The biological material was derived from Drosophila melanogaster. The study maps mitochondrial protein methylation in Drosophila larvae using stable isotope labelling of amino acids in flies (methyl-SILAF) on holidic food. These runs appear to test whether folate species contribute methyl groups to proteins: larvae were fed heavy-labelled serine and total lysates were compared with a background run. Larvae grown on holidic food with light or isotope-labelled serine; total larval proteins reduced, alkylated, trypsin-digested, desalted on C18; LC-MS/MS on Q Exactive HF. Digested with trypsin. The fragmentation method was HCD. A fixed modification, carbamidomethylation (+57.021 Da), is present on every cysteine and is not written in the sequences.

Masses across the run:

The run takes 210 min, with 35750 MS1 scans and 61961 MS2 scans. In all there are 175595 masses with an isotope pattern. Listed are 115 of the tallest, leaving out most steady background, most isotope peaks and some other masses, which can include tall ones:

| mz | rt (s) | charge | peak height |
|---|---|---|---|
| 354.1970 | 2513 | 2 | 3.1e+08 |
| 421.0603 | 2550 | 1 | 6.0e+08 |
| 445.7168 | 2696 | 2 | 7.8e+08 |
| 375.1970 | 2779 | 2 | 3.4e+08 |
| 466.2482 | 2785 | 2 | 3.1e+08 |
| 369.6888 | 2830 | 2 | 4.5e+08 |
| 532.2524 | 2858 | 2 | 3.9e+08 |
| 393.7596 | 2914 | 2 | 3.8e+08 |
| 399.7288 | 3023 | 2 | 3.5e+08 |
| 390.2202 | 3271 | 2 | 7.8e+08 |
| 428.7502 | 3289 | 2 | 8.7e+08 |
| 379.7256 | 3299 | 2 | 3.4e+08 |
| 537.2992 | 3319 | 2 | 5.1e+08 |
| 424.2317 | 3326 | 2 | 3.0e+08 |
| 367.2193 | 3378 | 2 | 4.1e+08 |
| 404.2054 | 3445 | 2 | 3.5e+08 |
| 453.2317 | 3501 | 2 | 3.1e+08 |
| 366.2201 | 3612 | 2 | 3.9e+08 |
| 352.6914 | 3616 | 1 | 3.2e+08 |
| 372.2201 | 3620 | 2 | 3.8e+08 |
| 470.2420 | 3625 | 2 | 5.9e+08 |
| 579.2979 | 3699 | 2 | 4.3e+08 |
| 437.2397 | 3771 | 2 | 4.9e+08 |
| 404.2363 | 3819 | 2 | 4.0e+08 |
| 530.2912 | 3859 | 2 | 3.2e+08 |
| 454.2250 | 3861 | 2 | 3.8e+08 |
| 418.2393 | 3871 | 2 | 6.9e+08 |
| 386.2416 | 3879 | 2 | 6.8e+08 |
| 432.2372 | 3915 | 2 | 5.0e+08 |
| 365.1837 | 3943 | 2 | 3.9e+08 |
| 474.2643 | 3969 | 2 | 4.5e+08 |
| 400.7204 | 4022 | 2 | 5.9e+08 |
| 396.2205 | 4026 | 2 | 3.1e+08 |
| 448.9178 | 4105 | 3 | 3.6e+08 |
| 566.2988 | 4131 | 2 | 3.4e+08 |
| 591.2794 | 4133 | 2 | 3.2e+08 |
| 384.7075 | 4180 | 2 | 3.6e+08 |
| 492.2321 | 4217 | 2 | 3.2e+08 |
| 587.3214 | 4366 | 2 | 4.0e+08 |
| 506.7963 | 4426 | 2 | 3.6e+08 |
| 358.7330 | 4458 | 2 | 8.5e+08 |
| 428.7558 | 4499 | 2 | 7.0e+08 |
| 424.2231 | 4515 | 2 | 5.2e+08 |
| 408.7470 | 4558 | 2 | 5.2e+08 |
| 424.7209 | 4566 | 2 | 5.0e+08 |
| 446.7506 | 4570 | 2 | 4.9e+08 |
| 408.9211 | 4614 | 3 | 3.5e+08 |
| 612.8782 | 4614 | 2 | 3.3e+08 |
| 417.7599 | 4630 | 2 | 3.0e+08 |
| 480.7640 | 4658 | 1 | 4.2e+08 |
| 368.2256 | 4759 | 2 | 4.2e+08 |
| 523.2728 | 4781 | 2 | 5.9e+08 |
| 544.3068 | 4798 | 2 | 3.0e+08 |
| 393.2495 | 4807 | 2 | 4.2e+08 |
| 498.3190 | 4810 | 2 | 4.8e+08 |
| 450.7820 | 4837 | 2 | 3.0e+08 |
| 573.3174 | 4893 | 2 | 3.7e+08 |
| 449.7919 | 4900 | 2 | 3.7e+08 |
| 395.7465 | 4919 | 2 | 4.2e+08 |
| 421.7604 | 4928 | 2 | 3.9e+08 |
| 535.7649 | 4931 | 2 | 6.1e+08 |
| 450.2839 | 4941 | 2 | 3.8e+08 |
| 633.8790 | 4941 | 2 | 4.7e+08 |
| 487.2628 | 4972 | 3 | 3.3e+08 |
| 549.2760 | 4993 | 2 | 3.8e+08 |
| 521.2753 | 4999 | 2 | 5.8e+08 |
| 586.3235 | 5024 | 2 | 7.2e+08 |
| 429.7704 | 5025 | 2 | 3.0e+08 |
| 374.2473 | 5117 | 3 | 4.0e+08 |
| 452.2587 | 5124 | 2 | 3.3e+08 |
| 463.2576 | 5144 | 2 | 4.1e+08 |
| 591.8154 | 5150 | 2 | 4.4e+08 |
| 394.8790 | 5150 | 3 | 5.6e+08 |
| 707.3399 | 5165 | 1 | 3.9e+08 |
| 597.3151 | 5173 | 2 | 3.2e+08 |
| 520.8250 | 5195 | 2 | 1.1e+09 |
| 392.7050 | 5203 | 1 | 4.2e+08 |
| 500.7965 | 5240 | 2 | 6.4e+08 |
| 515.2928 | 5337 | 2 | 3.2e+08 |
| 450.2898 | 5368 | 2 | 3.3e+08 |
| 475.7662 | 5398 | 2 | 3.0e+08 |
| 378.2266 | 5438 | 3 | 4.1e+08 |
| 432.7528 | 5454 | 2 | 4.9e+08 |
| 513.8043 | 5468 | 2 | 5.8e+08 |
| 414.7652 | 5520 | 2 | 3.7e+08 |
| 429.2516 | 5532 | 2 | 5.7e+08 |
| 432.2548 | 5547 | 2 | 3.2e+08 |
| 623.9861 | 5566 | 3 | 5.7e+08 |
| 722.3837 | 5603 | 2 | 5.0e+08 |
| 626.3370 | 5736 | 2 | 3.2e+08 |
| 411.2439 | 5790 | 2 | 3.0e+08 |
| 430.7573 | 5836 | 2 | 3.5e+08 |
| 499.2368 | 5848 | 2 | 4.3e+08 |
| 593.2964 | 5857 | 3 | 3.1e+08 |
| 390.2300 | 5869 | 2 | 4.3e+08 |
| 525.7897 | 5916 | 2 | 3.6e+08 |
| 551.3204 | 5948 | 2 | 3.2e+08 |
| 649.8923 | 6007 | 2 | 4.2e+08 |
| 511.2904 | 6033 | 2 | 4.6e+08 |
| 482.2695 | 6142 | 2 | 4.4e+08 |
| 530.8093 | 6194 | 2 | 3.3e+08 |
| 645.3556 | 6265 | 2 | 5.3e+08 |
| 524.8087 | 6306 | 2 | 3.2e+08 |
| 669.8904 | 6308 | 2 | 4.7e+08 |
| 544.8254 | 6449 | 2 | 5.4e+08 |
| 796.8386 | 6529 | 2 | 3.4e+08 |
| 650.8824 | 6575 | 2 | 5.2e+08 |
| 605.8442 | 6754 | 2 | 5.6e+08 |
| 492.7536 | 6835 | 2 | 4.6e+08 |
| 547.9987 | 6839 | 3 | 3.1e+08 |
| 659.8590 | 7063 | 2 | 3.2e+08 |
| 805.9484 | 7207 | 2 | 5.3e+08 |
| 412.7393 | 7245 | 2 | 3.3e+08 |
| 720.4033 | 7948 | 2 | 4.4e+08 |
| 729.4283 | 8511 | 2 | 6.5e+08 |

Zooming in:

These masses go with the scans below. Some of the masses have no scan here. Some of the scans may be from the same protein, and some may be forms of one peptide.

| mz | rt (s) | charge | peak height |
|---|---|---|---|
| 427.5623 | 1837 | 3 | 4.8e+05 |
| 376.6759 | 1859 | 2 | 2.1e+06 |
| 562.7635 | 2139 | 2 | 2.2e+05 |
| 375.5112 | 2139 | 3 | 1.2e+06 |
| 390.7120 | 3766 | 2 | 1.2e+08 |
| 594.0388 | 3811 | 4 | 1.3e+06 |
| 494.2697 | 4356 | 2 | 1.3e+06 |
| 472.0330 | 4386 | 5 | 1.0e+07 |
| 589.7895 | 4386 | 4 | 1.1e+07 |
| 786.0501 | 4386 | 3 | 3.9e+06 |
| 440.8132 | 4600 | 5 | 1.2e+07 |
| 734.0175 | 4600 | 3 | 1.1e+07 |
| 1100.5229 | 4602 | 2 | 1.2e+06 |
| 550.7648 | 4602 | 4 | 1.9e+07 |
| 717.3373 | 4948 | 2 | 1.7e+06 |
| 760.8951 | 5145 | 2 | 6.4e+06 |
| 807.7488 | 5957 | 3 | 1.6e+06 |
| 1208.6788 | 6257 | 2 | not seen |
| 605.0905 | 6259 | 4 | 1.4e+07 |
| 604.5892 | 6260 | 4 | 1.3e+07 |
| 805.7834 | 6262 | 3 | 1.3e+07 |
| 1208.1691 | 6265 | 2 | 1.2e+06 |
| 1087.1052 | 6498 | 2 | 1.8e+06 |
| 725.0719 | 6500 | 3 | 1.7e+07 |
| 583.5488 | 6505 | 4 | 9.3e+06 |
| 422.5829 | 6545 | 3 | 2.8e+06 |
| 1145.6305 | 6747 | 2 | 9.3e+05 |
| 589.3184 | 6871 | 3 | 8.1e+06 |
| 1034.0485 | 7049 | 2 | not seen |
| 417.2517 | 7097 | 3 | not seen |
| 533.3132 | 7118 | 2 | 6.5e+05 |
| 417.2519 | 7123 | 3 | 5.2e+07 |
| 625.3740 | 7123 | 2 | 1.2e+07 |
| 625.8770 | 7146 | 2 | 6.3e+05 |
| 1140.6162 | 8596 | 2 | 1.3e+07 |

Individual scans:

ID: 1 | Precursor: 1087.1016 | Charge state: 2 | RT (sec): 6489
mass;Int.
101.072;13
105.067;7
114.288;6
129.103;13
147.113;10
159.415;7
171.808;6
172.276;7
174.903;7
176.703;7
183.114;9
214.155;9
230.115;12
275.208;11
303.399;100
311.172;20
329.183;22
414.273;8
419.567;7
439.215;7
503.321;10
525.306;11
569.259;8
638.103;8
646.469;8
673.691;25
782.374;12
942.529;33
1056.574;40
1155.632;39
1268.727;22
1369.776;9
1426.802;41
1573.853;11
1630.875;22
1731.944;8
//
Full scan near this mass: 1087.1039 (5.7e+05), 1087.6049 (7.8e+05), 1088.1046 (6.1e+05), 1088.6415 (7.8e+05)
Candidates, best first:
- VTQLTGFGTIVNPNEVEVKK | 0.99
Labelled peaks: immonium Q (101.07) | y1-H2O+ (129.10) | y1+ (147.11) | b2-H2O+ (183.11) | int(TQ) (230.12) | y2+ (275.21) | b3-H2O+ (311.17) | b3+ (329.18) | y4+ (503.32) | b5-H2O+ (525.31) | int(PNEVE) (569.26) | y8+ (942.53) | y9+ (1056.57) | y10+ (1155.63) | y11+ (1268.73) | y12+ (1369.78) | y13+ (1426.80) | y14+ (1573.85) | y15+ (1630.88) | y16+ (1731.94)

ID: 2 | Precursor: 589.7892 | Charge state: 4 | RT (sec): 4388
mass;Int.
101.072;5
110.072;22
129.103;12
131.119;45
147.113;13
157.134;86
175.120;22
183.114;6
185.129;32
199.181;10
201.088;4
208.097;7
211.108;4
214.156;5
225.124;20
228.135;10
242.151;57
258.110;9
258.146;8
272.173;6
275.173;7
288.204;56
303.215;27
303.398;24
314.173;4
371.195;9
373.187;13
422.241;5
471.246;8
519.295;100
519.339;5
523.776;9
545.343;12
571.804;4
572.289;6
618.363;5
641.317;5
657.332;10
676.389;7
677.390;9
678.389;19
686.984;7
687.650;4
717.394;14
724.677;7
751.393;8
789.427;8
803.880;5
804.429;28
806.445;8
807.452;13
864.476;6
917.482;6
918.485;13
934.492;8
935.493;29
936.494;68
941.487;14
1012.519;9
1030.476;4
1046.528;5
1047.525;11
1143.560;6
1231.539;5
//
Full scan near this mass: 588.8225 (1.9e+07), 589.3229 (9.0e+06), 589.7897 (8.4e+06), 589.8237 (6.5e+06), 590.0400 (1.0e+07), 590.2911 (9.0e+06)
Candidates, best first:
- ALLNNSHYYHMAHSGDLEKR | 0.99
Labelled peaks: immonium H (110.07) | a2+ (157.13) | y1+ (175.12) | b2+ (185.13) | y2+ (303.22) | y8++ (471.25) | y4+ (545.34) | y10++ (572.29) | y17+++ (686.98) | y6+ (717.39) | y18+++ (724.68) | y13++ (803.88) | y7+ (804.43) | y8+ (941.49) | y9+ (1012.52) | y10+ (1143.56)

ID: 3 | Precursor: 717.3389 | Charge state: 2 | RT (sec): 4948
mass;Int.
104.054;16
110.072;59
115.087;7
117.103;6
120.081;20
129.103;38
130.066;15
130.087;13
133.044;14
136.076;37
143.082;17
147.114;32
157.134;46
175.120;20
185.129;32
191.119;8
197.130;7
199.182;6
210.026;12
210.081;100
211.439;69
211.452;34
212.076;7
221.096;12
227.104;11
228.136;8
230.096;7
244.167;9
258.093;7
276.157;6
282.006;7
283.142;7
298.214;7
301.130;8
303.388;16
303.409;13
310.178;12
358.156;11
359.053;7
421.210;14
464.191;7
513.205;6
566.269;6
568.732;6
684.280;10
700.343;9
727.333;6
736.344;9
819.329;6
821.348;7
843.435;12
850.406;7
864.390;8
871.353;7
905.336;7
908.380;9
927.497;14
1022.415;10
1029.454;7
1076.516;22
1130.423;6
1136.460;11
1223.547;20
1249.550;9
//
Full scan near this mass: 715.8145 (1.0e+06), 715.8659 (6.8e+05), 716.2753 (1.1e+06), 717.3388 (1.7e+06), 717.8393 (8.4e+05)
Candidates, best first:
- ALLNNSHYYHMA | 0.99
Labelled peaks: immonium M (104.05) | immonium H (110.07) | immonium Y (136.08) | a2+ (157.13) | b2+ (185.13) | y2+ (221.10) | b3+ (298.21) | y3+ (358.16) | int(HYY) (464.19) | y9++ (568.73) | y5+ (684.28) | y6+ (821.35) | y7+ (908.38) | y8+ (1022.42) | b9+ (1076.52) | y9+ (1136.46) | y10+ (1249.55)

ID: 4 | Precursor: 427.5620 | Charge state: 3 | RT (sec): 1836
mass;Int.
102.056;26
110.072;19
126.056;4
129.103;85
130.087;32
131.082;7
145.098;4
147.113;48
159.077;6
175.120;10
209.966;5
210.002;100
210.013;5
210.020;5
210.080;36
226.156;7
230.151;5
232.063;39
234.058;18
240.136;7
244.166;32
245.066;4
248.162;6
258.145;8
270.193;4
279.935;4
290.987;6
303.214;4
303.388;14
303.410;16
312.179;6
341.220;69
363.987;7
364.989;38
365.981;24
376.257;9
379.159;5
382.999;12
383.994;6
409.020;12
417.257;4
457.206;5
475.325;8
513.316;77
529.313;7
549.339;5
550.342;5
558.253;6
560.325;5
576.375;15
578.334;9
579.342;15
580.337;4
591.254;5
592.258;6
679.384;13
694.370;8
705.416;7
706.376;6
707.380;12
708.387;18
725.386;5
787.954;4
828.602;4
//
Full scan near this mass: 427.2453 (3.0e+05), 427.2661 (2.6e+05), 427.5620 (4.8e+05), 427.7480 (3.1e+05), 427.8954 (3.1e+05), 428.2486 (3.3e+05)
Candidates, best first:
- KSDGSTETVKTK | 0.90
Labelled peaks: immonium E (102.06) | y1-H2O+ (129.10) | y1-NH3+ (130.09) | y1+ (147.11) | y2-H2O+ (230.15) | y2+ (248.16) | y3+ (376.26) | b5-H2O+ (457.21) | y4+ (475.33) | b6-H2O+ (558.25) | y5+ (576.38) | y6+ (705.42)

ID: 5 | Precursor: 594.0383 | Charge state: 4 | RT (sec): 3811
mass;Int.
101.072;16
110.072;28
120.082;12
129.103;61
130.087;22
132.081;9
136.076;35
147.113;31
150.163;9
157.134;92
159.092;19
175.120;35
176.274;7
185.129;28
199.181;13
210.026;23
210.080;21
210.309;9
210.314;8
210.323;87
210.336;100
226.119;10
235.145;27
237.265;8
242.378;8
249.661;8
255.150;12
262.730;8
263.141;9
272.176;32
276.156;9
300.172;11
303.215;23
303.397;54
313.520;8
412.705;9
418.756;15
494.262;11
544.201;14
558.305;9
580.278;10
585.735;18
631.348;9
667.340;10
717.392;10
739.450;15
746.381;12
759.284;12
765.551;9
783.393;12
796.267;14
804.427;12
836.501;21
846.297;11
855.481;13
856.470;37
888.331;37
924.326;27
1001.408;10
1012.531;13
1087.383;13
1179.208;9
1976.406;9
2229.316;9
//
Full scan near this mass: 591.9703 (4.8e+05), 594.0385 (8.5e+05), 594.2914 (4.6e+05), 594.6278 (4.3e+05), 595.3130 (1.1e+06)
Candidates, best first:
- ALLNNSHYYHM(ox)AHSGDLEKR with an M+1 precursor | 0.85
- anything else | 0.15
Labelled peaks: immonium H (110.07) | immonium Y (136.08) | a2+ (157.13) | y1+ (175.12) | b2+ (185.13) | y2+ (303.22) | y10++ (580.28) | y6+ (717.39) | y7+ (804.43) | y9+ (1012.53)

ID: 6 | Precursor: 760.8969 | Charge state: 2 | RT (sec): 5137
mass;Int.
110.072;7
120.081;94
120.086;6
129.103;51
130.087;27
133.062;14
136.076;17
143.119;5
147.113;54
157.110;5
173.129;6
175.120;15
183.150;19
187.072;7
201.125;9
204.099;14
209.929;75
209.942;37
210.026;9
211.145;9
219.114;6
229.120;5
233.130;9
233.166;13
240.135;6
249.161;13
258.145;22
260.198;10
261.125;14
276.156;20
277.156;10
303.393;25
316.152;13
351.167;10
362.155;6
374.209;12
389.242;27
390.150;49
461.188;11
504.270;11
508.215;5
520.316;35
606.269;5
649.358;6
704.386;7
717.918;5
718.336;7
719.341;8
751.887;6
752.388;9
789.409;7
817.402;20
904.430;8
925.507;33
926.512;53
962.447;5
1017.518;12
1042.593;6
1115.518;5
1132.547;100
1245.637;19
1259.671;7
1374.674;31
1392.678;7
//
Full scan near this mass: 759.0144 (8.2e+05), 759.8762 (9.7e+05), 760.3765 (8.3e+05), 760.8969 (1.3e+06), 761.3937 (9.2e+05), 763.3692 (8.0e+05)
Candidates, best first:
- RGISCGSVSLDLEK | 0.99
Labelled peaks: y1-H2O+ (129.10) | y1-NH3+ (130.09) | y1+ (147.11) | y2-H2O+ (258.15) | y2+ (276.16) | int(SLD) (316.15) | y3+ (389.24) | y4+ (504.27) | y6+ (704.39) | b7+ (718.34) | prec-H2O++ (751.89) | prec-NH3++ (752.39) | a8+ (789.41) | b8+ (817.40) | b9+ (904.43) | b10+ (1017.52) | b11-NH3+ (1115.52) | b11+ (1132.55) | b12+ (1245.64) | b13+ (1374.67)

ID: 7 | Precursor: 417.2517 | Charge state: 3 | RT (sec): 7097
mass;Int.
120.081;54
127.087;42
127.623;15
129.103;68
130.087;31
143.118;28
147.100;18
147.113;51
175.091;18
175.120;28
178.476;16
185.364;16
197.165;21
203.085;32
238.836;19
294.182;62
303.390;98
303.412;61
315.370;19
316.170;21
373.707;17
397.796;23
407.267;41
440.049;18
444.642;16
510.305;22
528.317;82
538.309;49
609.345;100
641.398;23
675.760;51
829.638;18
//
Candidates, best first:
- KALTGGIAMLFK | 0.99
Labelled peaks: immonium F (120.08) | y1-H2O+ (129.10) | y1-NH3+ (130.09) | y1+ (147.11) | int(AM-CO) (175.09) | int(AM) (203.09) | y2+ (294.18) | int(IAM) (316.17) | y3+ (407.27) | b6-H2O+ (510.31) | b6+ (528.32) | y4+ (538.31) | y5+ (609.35) | b7+ (641.40)

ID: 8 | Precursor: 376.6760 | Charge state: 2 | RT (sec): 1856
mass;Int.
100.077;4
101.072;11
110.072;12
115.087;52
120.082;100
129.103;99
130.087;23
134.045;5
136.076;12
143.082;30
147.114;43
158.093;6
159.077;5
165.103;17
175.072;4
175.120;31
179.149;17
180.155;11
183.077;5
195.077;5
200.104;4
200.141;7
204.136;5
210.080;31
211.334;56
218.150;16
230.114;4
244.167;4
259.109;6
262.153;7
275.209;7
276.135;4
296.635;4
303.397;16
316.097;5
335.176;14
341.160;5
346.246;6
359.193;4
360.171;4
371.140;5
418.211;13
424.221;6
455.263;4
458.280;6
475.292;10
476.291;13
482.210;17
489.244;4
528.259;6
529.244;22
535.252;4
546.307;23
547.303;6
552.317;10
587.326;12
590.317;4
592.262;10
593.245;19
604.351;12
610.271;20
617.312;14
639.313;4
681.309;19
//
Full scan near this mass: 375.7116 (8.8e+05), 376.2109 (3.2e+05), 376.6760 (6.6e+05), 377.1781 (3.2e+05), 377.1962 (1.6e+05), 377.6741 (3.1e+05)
Candidates, best first:
- AAQM(ox)GMK | 0.95
Labelled peaks: immonium Q (101.07) | a2+ (115.09) | y1-H2O+ (129.10) | y1-NH3+ (130.09) | b2+ (143.08) | y1+ (147.11) | y3+ (335.18) | y6++ (341.16) | y4-CH4SO+ (418.21) | y4+ (482.21) | y5-NH3+ (593.25) | y5+ (610.27) | y6-CH4SO+ (617.31) | y6+ (681.31)

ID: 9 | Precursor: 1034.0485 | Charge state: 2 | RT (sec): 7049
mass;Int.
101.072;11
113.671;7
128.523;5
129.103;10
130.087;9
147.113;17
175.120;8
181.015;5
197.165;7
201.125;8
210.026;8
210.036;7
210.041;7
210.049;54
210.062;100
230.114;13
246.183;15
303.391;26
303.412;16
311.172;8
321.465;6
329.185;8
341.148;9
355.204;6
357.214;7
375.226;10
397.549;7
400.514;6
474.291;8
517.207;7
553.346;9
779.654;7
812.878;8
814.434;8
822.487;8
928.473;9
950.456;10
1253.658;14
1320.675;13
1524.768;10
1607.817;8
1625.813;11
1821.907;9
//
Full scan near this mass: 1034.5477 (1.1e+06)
Candidates, best first: no confident match

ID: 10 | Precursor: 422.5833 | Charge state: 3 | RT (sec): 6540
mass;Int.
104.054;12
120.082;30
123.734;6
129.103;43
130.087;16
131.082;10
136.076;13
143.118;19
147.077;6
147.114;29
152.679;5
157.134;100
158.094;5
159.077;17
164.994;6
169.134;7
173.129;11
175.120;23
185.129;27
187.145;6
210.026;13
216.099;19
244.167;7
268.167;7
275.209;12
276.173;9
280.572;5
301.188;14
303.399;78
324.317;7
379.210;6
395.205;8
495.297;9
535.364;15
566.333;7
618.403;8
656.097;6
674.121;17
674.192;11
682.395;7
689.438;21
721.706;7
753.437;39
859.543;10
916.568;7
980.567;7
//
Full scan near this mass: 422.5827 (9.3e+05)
Candidates, best first:
- ALTGGIAM(ox)LFKK | 0.99
Labelled peaks: immonium M (104.05) | immonium F (120.08) | y1-H2O+ (129.10) | y1-NH3+ (130.09) | int(TG-CO) (131.08) | y1+ (147.11) | a2+ (157.13) | int(TG) (159.08) | b2+ (185.13) | int(TGG) (216.10) | b3-H2O+ (268.17) | y2+ (275.21) | int(FK) (276.17) | b6-H2O+ (495.30) | y4+ (535.36) | b7-H2O+ (566.33) | y5-CH4SO+ (618.40) | y5+ (682.40) | y6-CH4SO+ (689.44) | y6+ (753.44) | y8-CH4SO+ (859.54) | y9-CH4SO+ (916.57) | y9+ (980.57)

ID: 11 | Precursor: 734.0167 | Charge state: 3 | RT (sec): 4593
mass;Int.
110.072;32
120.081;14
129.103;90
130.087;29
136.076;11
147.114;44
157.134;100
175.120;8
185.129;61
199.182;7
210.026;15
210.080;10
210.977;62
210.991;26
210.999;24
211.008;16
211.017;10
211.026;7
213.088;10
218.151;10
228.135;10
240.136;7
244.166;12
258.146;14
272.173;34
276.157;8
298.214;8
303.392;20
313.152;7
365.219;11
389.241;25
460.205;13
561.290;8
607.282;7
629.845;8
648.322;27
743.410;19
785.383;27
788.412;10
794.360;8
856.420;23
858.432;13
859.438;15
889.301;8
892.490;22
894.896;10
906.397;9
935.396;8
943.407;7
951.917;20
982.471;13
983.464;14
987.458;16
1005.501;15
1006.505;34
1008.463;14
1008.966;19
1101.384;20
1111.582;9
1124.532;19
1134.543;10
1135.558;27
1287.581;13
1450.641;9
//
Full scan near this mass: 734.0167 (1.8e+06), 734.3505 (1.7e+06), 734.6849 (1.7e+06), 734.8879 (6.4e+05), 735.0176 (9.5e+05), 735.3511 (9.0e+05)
Relative to scan 2, the neutral mass is about 156.10 Da lighter. Shared peaks include that scan's b2+. Shifted by that mass: scan 2's y2+ to 147.11 (y1+ here), y4+ to 389.24 (y3+ here), y6+ to 561.29 (y5+ here), y7+ to 648.32 (y6+ here), y8+ to 785.38 (y7+ here).
Candidates, best first:
- ALLNNSHYYHMAHSGDLEK | 0.99
Labelled peaks: immonium H (110.07) | y1-H2O+ (129.10) | y1-NH3+ (130.09) | immonium Y (136.08) | y1+ (147.11) | a2+ (157.13) | b2+ (185.13) | int(LN) (228.14) | y2-H2O+ (258.15) | y2+ (276.16) | b3+ (298.21) | y3+ (389.24) | y5+ (561.29) | y6+ (648.32) | y7+ (785.38) | y13++ (794.36) | y8+ (856.42) | y15++ (894.90) | b16++ (906.40) | y16-NH3++ (943.41) | y16++ (951.92) | y9+ (987.46) | y17++ (1008.46) | y17++ isotope (1008.97) | y11+ (1287.58) | y12+ (1450.64)
Probable second peptide in the scan: DSKEFDGATLEPR (2+), giving y1+ (175.12) | y2+ (272.17) | b4+ (460.21) | y7+ (743.41) | y8+ (858.43) | y9+ (1005.50) | y10+ (1134.54)

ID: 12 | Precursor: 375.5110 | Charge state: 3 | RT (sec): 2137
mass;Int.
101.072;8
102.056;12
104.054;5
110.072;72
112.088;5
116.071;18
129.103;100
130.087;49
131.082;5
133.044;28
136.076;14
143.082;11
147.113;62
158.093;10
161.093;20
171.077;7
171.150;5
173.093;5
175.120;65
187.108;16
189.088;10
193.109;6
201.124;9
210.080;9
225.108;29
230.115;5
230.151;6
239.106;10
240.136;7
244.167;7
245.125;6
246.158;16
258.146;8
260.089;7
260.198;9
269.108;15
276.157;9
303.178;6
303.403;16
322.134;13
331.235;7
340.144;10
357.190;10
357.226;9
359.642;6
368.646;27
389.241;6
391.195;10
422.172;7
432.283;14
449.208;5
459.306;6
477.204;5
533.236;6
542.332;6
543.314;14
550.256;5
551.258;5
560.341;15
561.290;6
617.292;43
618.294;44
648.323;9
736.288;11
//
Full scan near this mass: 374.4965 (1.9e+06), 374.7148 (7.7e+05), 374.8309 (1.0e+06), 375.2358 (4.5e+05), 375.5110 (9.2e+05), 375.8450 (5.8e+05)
Compared with scan 11, the neutral mass is about 1075.52 Da lighter. Shared peaks include that scan's y1+, y2+, y3+, y5+ and y6+. Shifted by that mass, divided by the ion's charge: scan 11's b16++ to 368.65 (b7++ here).
Candidates, best first:
- HMAHSGDLEK | 0.99
Labelled peaks: immonium E (102.06) | immonium M (104.05) | immonium H (110.07) | y1-H2O+ (129.10) | y1-NH3+ (130.09) | y1+ (147.11) | b4++ (239.11) | y2-H2O+ (258.15) | int(SGD) (260.09) | b2+ (269.11) | y2+ (276.16) | b3-H2O+ (322.13) | b3+ (340.14) | b7-H2O++ (359.64) | b7++ (368.65) | y3+ (389.24) | a4+ (449.21) | b4+ (477.20) | y5+ (561.29) | y6+ (648.32) | b7+ (736.29)

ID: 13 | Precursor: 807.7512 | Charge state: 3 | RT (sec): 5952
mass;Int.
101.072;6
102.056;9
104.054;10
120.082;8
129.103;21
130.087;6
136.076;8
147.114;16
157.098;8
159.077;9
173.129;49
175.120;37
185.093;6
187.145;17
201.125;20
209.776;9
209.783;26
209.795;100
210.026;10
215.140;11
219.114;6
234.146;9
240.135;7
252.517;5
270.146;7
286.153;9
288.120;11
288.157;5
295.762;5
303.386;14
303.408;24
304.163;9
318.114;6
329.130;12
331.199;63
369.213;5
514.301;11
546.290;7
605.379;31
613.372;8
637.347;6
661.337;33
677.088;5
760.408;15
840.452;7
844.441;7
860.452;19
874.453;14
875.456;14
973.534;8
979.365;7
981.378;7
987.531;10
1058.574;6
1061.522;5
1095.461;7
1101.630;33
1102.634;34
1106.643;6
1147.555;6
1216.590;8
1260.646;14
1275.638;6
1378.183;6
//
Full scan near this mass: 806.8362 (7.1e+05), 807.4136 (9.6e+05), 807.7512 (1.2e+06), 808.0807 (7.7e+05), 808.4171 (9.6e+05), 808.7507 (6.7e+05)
Candidates, best first:
- TVSVEKEATLGGTCLNVGCIPSK with an M+1 precursor | 0.99
Labelled peaks: immonium E (102.06) | y1-H2O+ (129.10) | y1-NH3+ (130.09) | y1+ (147.11) | y3-H2O++ (157.10) | a2+ (173.13) | b2+ (201.13) | y2+ (234.15) | b3-H2O+ (270.15) | b3+ (288.16) | y3+ (331.20) | b4-H2O+ (369.21) | b13++ (637.35) | y6+ (661.34) | y7+ (760.41) | b8+ (844.44) | y8+ (874.45) | y8+ isotope (875.46) | y9+ (987.53) | b10+ (1058.57) | y10+ (1147.56)

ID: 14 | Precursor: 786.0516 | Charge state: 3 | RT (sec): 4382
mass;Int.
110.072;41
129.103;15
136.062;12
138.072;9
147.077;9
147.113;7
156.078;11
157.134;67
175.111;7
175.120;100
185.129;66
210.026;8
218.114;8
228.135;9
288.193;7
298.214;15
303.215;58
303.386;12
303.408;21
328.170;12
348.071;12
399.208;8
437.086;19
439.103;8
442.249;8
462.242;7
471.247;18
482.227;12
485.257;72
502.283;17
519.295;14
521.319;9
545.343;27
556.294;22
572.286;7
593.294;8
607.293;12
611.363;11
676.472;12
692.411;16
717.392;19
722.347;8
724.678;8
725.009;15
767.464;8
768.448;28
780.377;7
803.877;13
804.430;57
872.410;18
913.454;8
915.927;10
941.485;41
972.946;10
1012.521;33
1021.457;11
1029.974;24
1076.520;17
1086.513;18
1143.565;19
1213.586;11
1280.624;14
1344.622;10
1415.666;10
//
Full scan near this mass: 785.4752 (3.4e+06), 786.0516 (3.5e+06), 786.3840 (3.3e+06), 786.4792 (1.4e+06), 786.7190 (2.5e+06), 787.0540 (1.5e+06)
Same neutral mass as scan 2, in a different charge state and at about the same time. The peaks in common include that scan's y7+, y8+, y8++, y9+, y10+, y10++, y13++ and y18+++.
Candidates, best first:
- ALLNNSHYYHMAHSGDLEKR | 0.99
Labelled peaks: immonium H (110.07) | a2+ (157.13) | y1+ (175.12) | b2+ (185.13) | int(LN) (228.14) | b3+ (298.21) | y2+ (303.22) | y8-H2O++ (462.24) | y8++ (471.25) | y4+ (545.34) | y10++ (572.29) | b10++ (607.29) | y6+ (717.39) | y12++ (722.35) | y18+++ (724.68) | y18+++ isotope (725.01) | prec-NH3+++ (780.38) | y13++ (803.88) | y7+ (804.43) | y14++ (872.41) | b8+ (913.45) | y15++ (915.93) | y8+ (941.49) | y16++ (972.95) | y9+ (1012.52) | y17-NH3++ (1021.46) | y17++ (1029.97) | b9+ (1076.52) | y18++ (1086.51) | y10+ (1143.57) | b10+ (1213.59) | y11+ (1280.62) | b11+ (1344.62) | b12+ (1415.67)

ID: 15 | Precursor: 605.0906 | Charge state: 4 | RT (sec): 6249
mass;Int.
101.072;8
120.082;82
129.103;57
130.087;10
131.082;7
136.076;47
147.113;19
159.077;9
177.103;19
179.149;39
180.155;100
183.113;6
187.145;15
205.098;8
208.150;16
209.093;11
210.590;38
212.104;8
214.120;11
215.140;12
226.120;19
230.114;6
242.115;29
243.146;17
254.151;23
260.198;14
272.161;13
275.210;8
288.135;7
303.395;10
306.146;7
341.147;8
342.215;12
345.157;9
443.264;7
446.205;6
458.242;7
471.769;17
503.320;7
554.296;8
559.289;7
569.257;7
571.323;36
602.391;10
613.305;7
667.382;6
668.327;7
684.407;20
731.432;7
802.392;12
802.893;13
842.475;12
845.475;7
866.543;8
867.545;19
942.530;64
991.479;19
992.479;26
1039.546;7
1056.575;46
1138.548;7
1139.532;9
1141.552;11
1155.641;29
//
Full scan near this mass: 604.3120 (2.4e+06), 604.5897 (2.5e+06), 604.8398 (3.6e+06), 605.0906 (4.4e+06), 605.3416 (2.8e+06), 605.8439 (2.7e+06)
Candidates, best first:
- NKVTQLTGFGTIVNPNEVEVKK with an M+2 precursor | 0.99
Labelled peaks: immonium Q (101.07) | immonium F (120.08) | y1-H2O+ (129.10) | y1-NH3+ (130.09) | y1+ (147.11) | b2-NH3+ (226.12) | b2+ (243.15) | int(LTG-H2O) (254.15) | int(LTG) (272.16) | y2+ (275.21) | int(TGF-H2O) (288.14) | int(TGF) (306.15) | int(PNE) (341.15) | b3+ (342.22) | b4+ (443.26) | y8++ (471.77) | y4+ (503.32) | b5-NH3+ (554.30) | int(PNEVE) (569.26) | b5+ (571.32) | y5+ (602.39) | b6-NH3+ (667.38) | int(PNEVEV) (668.33) | b6+ (684.41) | y6+ (731.43) | b8+ (842.48) | y7+ (845.48) | y8+ (942.53) | y9-NH3+ (1039.55) | y9+ (1056.58) | y10+ (1155.64)

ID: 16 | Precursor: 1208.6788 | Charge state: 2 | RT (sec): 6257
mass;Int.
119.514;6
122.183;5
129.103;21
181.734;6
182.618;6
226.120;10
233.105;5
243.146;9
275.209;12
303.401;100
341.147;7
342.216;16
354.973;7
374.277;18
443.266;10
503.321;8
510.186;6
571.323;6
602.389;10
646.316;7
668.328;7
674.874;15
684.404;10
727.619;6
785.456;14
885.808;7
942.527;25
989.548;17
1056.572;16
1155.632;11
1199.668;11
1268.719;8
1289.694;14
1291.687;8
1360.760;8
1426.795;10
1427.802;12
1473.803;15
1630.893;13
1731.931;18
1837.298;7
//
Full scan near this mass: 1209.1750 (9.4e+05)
Candidates, best first:
- NKVTQLTGFGTIVNPNEVEVKK with an M+1 precursor | 0.99
Labelled peaks: y1-H2O+ (129.10) | b2-NH3+ (226.12) | b2+ (243.15) | y2+ (275.21) | int(PNE) (341.15) | b3+ (342.22) | y3+ (374.28) | b4+ (443.27) | y4+ (503.32) | b5+ (571.32) | y5+ (602.39) | int(PNEVEV) (668.33) | b6+ (684.40) | b7+ (785.46) | y8+ (942.53) | b9+ (989.55) | y9+ (1056.57) | y10+ (1155.63) | prec-NH3++ (1199.67) | y11+ (1268.72) | y13+ (1426.80) | y13+ isotope (1427.80) | b14+ (1473.80) | y15+ (1630.89) | y16+ (1731.93)

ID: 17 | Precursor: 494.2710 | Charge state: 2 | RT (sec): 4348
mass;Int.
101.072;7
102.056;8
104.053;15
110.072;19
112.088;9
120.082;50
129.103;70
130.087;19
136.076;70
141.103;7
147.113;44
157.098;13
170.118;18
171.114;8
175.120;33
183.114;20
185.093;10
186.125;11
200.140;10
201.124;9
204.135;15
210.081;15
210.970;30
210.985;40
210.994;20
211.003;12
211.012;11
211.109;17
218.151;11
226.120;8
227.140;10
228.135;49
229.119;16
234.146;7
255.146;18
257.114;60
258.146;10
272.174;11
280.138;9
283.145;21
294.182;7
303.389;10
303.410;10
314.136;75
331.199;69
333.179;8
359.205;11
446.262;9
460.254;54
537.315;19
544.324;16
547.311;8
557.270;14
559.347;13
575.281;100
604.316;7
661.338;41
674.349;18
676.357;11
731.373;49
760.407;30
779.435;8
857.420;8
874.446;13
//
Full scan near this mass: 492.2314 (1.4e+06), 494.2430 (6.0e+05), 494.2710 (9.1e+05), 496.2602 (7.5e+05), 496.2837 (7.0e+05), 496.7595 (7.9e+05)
Candidates, best first:
- LNVGCIPSK | 0.99
Labelled peaks: y1-H2O+ (129.10) | y1-NH3+ (130.09) | y1+ (147.11) | a2+ (200.14) | b2-NH3+ (211.11) | b2+ (228.14) | y2+ (234.15) | y3+ (331.20) | y5+ (604.32) | y6+ (661.34) | y7+ (760.41) | y8-NH3+ (857.42) | y8+ (874.45)

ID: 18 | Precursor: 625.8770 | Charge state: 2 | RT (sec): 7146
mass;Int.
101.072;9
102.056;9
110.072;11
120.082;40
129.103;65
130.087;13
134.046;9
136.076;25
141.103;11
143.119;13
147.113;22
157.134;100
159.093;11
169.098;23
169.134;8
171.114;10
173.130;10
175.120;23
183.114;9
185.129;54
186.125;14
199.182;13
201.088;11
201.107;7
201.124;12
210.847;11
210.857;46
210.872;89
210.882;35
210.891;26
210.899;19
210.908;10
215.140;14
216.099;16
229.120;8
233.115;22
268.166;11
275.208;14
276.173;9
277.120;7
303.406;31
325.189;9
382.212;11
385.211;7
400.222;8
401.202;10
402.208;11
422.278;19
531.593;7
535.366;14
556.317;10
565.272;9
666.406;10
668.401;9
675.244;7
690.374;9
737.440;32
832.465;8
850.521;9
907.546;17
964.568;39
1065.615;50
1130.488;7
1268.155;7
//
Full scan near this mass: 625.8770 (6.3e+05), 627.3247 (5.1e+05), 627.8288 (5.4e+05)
Candidates, best first:
- ALTGGIAMLFKK with an M+1 precursor | 0.99
Labelled peaks: immonium F (120.08) | y1-H2O+ (129.10) | y1-NH3+ (130.09) | y1+ (147.11) | a2+ (157.13) | b2+ (185.13) | int(TGG) (216.10) | b3-H2O+ (268.17) | y2+ (275.21) | b4-H2O+ (325.19) | b5-H2O+ (382.21) | b5+ (400.22) | y3+ (422.28) | y4+ (535.37) | y5+ (666.41) | y6+ (737.44) | y7+ (850.52) | y8+ (907.55) | y9+ (964.57) | y10+ (1065.62)

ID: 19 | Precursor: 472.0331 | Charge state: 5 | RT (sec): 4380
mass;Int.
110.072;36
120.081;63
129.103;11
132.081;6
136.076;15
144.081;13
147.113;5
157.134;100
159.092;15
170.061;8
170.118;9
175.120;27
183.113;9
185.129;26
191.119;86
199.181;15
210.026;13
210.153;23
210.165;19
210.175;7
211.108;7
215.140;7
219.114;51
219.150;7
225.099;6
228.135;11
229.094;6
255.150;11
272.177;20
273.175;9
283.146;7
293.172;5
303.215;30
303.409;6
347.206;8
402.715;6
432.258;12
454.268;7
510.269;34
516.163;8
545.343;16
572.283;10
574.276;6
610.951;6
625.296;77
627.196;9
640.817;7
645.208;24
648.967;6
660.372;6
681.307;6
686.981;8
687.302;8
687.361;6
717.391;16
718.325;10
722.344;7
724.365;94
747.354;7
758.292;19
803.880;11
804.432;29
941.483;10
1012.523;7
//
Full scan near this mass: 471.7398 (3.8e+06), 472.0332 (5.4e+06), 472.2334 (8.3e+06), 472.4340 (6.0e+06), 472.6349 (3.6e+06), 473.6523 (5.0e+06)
Same neutral mass as scan 2, at another charge and at about the same time. The peaks in common include scan 2's y4+, y6+, y7+, y8+, y9+, y10++, y13++ and y17+++.
Candidates, best first:
- ALLNNSHYYHMAHSGDLEKR | 0.99
Labelled peaks: immonium H (110.07) | immonium Y (136.08) | a2+ (157.13) | y1+ (175.12) | b2+ (185.13) | y4++ (273.18) | y2+ (303.22) | y7++ (402.72) | y3+ (432.26) | y4+ (545.34) | y10++ (572.28) | y15+++ (610.95) | y11++ (640.82) | y16+++ (648.97) | y5+ (660.37) | y17+++ (686.98) | y6+ (717.39) | y12++ (722.34) | y13++ (803.88) | y7+ (804.43) | y8+ (941.48) | y9+ (1012.52)
Probable second peptide in the scan: AFVDYTAR (2+), giving b2+ (219.11) | y3+ (347.21) | y4+ (510.27) | y5+ (625.30) | y6+ (724.37)

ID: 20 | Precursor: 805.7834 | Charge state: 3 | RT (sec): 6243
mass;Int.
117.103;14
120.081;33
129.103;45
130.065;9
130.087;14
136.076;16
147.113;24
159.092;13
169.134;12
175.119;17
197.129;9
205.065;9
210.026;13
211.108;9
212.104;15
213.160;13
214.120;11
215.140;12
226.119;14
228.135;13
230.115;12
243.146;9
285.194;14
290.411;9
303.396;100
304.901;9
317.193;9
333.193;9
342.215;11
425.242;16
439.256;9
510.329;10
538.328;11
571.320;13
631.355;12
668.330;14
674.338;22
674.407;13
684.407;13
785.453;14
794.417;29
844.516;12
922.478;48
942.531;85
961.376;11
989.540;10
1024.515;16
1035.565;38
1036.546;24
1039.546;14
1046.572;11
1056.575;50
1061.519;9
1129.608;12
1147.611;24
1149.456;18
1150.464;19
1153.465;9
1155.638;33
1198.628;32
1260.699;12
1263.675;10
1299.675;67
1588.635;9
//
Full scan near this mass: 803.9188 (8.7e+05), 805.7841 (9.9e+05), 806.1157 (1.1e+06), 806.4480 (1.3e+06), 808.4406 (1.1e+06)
Against scan 1, this peptide measures about 242.14 Da heavier. The peaks in common include that scan's y1+, y8+, y9+ and y10+. Shifted by that mass: scan 1's b3+ to 571.32 (b5+ here).
Candidates, best first:
- NKVTQLTGFGTIVNPNEVEVKK | 0.99
Labelled peaks: immonium F (120.08) | y1-H2O+ (129.10) | y1-NH3+ (130.09) | y1+ (147.11) | b2-NH3+ (226.12) | b2+ (243.15) | b3+ (342.22) | b5+ (571.32) | int(PNEVEV) (668.33) | b6+ (684.41) | b7+ (785.45) | y8+ (942.53) | b9+ (989.54) | y9-NH3+ (1039.55) | b10+ (1046.57) | y9+ (1056.58) | b11-H2O+ (1129.61) | b11+ (1147.61) | y10+ (1155.64) | b12+ (1260.70)
Probable second peptide in the scan: AAGITYIQYSNIAAR (2+), giving y1+ (175.12) | y3+ (317.19) | y6+ (631.36) | y7+ (794.42) | y8+ (922.48) | y9+ (1035.57) | y10+ (1198.63) | y11+ (1299.68)

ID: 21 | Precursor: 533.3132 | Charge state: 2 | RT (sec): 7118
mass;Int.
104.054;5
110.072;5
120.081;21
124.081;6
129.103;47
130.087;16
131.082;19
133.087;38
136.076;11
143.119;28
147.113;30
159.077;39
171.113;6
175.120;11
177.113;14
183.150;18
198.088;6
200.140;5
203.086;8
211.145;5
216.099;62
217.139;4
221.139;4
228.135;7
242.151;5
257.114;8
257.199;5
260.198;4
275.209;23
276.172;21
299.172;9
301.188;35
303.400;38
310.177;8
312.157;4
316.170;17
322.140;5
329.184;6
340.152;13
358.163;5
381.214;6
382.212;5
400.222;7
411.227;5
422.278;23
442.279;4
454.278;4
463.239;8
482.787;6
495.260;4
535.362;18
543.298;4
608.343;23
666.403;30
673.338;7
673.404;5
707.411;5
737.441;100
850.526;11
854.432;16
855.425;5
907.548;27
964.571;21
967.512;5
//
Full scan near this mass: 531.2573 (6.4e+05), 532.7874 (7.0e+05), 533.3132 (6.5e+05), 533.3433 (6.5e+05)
Against scan 10, the neutral mass is about 200.12 Da lighter. Recurring here: that scan's y1+, y2+ and y4+.
Candidates, best first:
- TGGIAMLFKK | 0.99
Labelled peaks: immonium M (104.05) | immonium F (120.08) | y1-H2O+ (129.10) | y1-NH3+ (130.09) | a2+ (131.08) | int(GI-CO) (143.12) | y1+ (147.11) | b2+ (159.08) | int(GI) (171.11) | b3-H2O+ (198.09) | int(AM) (203.09) | b3+ (216.10) | int(GGI) (228.14) | int(GIA) (242.15) | y2-H2O+ (257.20) | y2+ (275.21) | int(FK) (276.17) | int(GGIA) (299.17) | a4+ (301.19) | int(IAM) (316.17) | b4+ (329.18) | b5-H2O+ (382.21) | b5+ (400.22) | y3+ (422.28) | y8++ (454.28) | int(AMLF) (463.24) | y9++ (482.79) | y4+ (535.36) | y5+ (666.40) | y6+ (737.44) | y7+ (850.53) | y8+ (907.55) | y9+ (964.57)

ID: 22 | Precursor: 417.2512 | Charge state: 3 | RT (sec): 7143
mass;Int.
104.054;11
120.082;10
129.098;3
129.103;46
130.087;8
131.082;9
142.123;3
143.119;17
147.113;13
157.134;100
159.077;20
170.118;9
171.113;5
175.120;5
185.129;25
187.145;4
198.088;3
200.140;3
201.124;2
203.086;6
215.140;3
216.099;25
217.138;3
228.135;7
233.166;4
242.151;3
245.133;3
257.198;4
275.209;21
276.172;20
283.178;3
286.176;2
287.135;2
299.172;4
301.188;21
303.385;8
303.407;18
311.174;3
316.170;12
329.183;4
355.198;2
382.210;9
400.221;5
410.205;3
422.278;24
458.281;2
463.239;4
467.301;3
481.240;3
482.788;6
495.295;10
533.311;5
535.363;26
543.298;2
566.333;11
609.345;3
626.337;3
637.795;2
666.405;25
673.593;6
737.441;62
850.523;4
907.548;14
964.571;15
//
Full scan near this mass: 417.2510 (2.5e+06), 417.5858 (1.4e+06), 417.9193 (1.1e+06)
Compared with scan 10, the neutral mass is about 16.00 Da lighter. Shared peaks include that scan's b2+, y1+, y2+ and y4+. Shifted by that mass: that scan's y5+ to 666.41, y6+ to 737.44, y9+ to 964.57.
Candidates, best first:
- ALTGGIAMLFKK | 0.99
Labelled peaks: immonium M (104.05) | immonium F (120.08) | y1-H2O+ (129.10) | y1-NH3+ (130.09) | int(TG-CO) (131.08) | int(GI-CO) (143.12) | y1+ (147.11) | a2+ (157.13) | int(TG) (159.08) | int(GI) (171.11) | b2+ (185.13) | int(LT-CO) (187.15) | int(TGG-H2O) (198.09) | int(AM) (203.09) | int(LT) (215.14) | int(TGG) (216.10) | int(ML-CO) (217.14) | int(GGI) (228.14) | int(GIA) (242.15) | int(ML) (245.13) | y2-H2O+ (257.20) | y2+ (275.21) | int(FK) (276.17) | b3+ (286.18) | int(GGIA) (299.17) | int(IAM) (316.17) | int(LTGG) (329.18) | b5-H2O+ (382.21) | b5+ (400.22) | y3+ (422.28) | int(AMLF) (463.24) | y9++ (482.79) | b6-H2O+ (495.30) | y10++ (533.31) | y4+ (535.36) | b7-H2O+ (566.33) | y5+ (666.41) | y6+ (737.44) | y7+ (850.52) | y8+ (907.55) | y9+ (964.57)

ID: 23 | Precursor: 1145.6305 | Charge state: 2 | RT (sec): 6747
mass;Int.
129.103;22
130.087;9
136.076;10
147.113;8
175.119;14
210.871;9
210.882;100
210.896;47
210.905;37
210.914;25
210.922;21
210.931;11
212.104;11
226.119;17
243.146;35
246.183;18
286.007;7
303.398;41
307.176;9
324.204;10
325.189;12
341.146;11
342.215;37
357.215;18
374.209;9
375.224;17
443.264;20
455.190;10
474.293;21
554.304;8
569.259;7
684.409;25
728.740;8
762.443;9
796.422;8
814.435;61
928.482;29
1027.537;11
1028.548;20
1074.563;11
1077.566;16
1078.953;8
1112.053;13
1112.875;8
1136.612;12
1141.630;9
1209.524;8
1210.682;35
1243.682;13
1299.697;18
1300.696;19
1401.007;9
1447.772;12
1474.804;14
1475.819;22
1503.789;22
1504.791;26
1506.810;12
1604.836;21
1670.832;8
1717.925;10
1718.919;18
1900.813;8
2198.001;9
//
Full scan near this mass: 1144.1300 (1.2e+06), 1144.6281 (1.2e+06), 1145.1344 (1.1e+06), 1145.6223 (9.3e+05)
Candidates, best first:
- NKVTQLTGFGTIVN(deam)PNEVEVK with an M+2 precursor | 0.90
Labelled peaks: y1-H2O+ (129.10) | y1-NH3+ (130.09) | y1+ (147.11) | b2-NH3+ (226.12) | b2+ (243.15) | y2+ (246.18) | b3-H2O+ (324.20) | b3-NH3+ (325.19) | int(PNE) (341.15) | b3+ (342.22) | y3-H2O+ (357.22) | y3+ (375.22) | b4+ (443.26) | y4+ (474.29) | b5-NH3+ (554.30) | int(PNEVE) (569.26) | b6+ (684.41) | y7-H2O+ (796.42) | y7+ (814.44) | b10-H2O+ (1028.55) | y10+ (1141.63) | b12-NH3+ (1243.68) | y12+ (1299.70) | y12+ isotope (1300.70) | b14+ (1474.80) | b14+ isotope (1475.82) | y14+ (1503.79) | y14+ isotope (1504.79) | y15+ (1604.84) | y16+ (1717.93) | y16+ isotope (1718.92)

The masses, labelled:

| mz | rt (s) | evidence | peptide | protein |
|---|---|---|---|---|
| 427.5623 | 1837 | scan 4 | KSDGSTETVKTK | Dld |
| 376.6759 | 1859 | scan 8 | AAQM(ox)GMK | Dld |
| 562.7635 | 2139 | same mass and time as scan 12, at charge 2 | HMAHSGDLEK | Dld |
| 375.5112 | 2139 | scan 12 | HMAHSGDLEK | Dld |
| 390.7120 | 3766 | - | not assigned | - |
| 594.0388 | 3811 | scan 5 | ALLNNSHYYHM(ox)AHSGDLEKR with an M+1 precursor | Dld |
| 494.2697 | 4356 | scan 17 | LNVGCIPSK | Dld |
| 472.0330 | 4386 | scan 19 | ALLNNSHYYHMAHSGDLEKR | Dld |
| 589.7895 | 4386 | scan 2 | ALLNNSHYYHMAHSGDLEKR | Dld |
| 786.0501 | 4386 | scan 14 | ALLNNSHYYHMAHSGDLEKR | Dld |
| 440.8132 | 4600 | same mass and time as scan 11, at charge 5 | ALLNNSHYYHMAHSGDLEK | Dld |
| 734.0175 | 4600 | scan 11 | ALLNNSHYYHMAHSGDLEK | Dld |
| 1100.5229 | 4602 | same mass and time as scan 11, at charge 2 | ALLNNSHYYHMAHSGDLEK | Dld |
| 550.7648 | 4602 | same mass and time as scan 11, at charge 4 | ALLNNSHYYHMAHSGDLEK | Dld |
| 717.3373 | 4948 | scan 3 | ALLNNSHYYHMA | Dld |
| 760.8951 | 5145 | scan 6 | RGISCGSVSLDLEK | Dld |
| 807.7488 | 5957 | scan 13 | TVSVEKEATLGGTCLNVGCIPSK with an M+1 precursor | Dld |
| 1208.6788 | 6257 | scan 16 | NKVTQLTGFGTIVNPNEVEVKK with an M+1 precursor | Dld |
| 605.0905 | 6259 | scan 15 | NKVTQLTGFGTIVNPNEVEVKK with an M+2 precursor | Dld |
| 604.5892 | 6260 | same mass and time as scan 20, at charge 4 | NKVTQLTGFGTIVNPNEVEVKK | Dld |
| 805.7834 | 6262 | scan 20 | NKVTQLTGFGTIVNPNEVEVKK | Dld |
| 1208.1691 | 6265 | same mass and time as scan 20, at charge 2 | NKVTQLTGFGTIVNPNEVEVKK | Dld |
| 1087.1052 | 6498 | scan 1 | VTQLTGFGTIVNPNEVEVKK | Dld |
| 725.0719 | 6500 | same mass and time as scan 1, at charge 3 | VTQLTGFGTIVNPNEVEVKK | Dld |
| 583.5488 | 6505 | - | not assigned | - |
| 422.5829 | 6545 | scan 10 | ALTGGIAM(ox)LFKK | Dld |
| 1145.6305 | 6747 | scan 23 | NKVTQLTGFGTIVN(deam)PNEVEVK with an M+2 precursor | Dld |
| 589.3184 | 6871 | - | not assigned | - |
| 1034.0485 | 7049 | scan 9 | not assigned | - |
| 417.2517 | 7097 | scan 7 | KALTGGIAMLFK | Dld |
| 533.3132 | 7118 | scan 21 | TGGIAMLFKK | Dld |
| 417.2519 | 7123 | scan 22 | ALTGGIAMLFKK | Dld |
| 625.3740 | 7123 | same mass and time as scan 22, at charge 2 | ALTGGIAMLFKK | Dld |
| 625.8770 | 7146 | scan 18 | ALTGGIAMLFKK with an M+1 precursor | Dld |
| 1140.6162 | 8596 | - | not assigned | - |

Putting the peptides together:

- Scans 1, 2, 3, 4, 5, 6, 7, 8, 10, 11, 12, 13, 14, 15, 16, 17, 18, 19, 20, 21, 22 and 23: 15 peptides of Dihydrolipoyl dehydrogenase (Dld, Q9VVL7). These scans cover residues 56-118 and 128-173 of its 504 residues.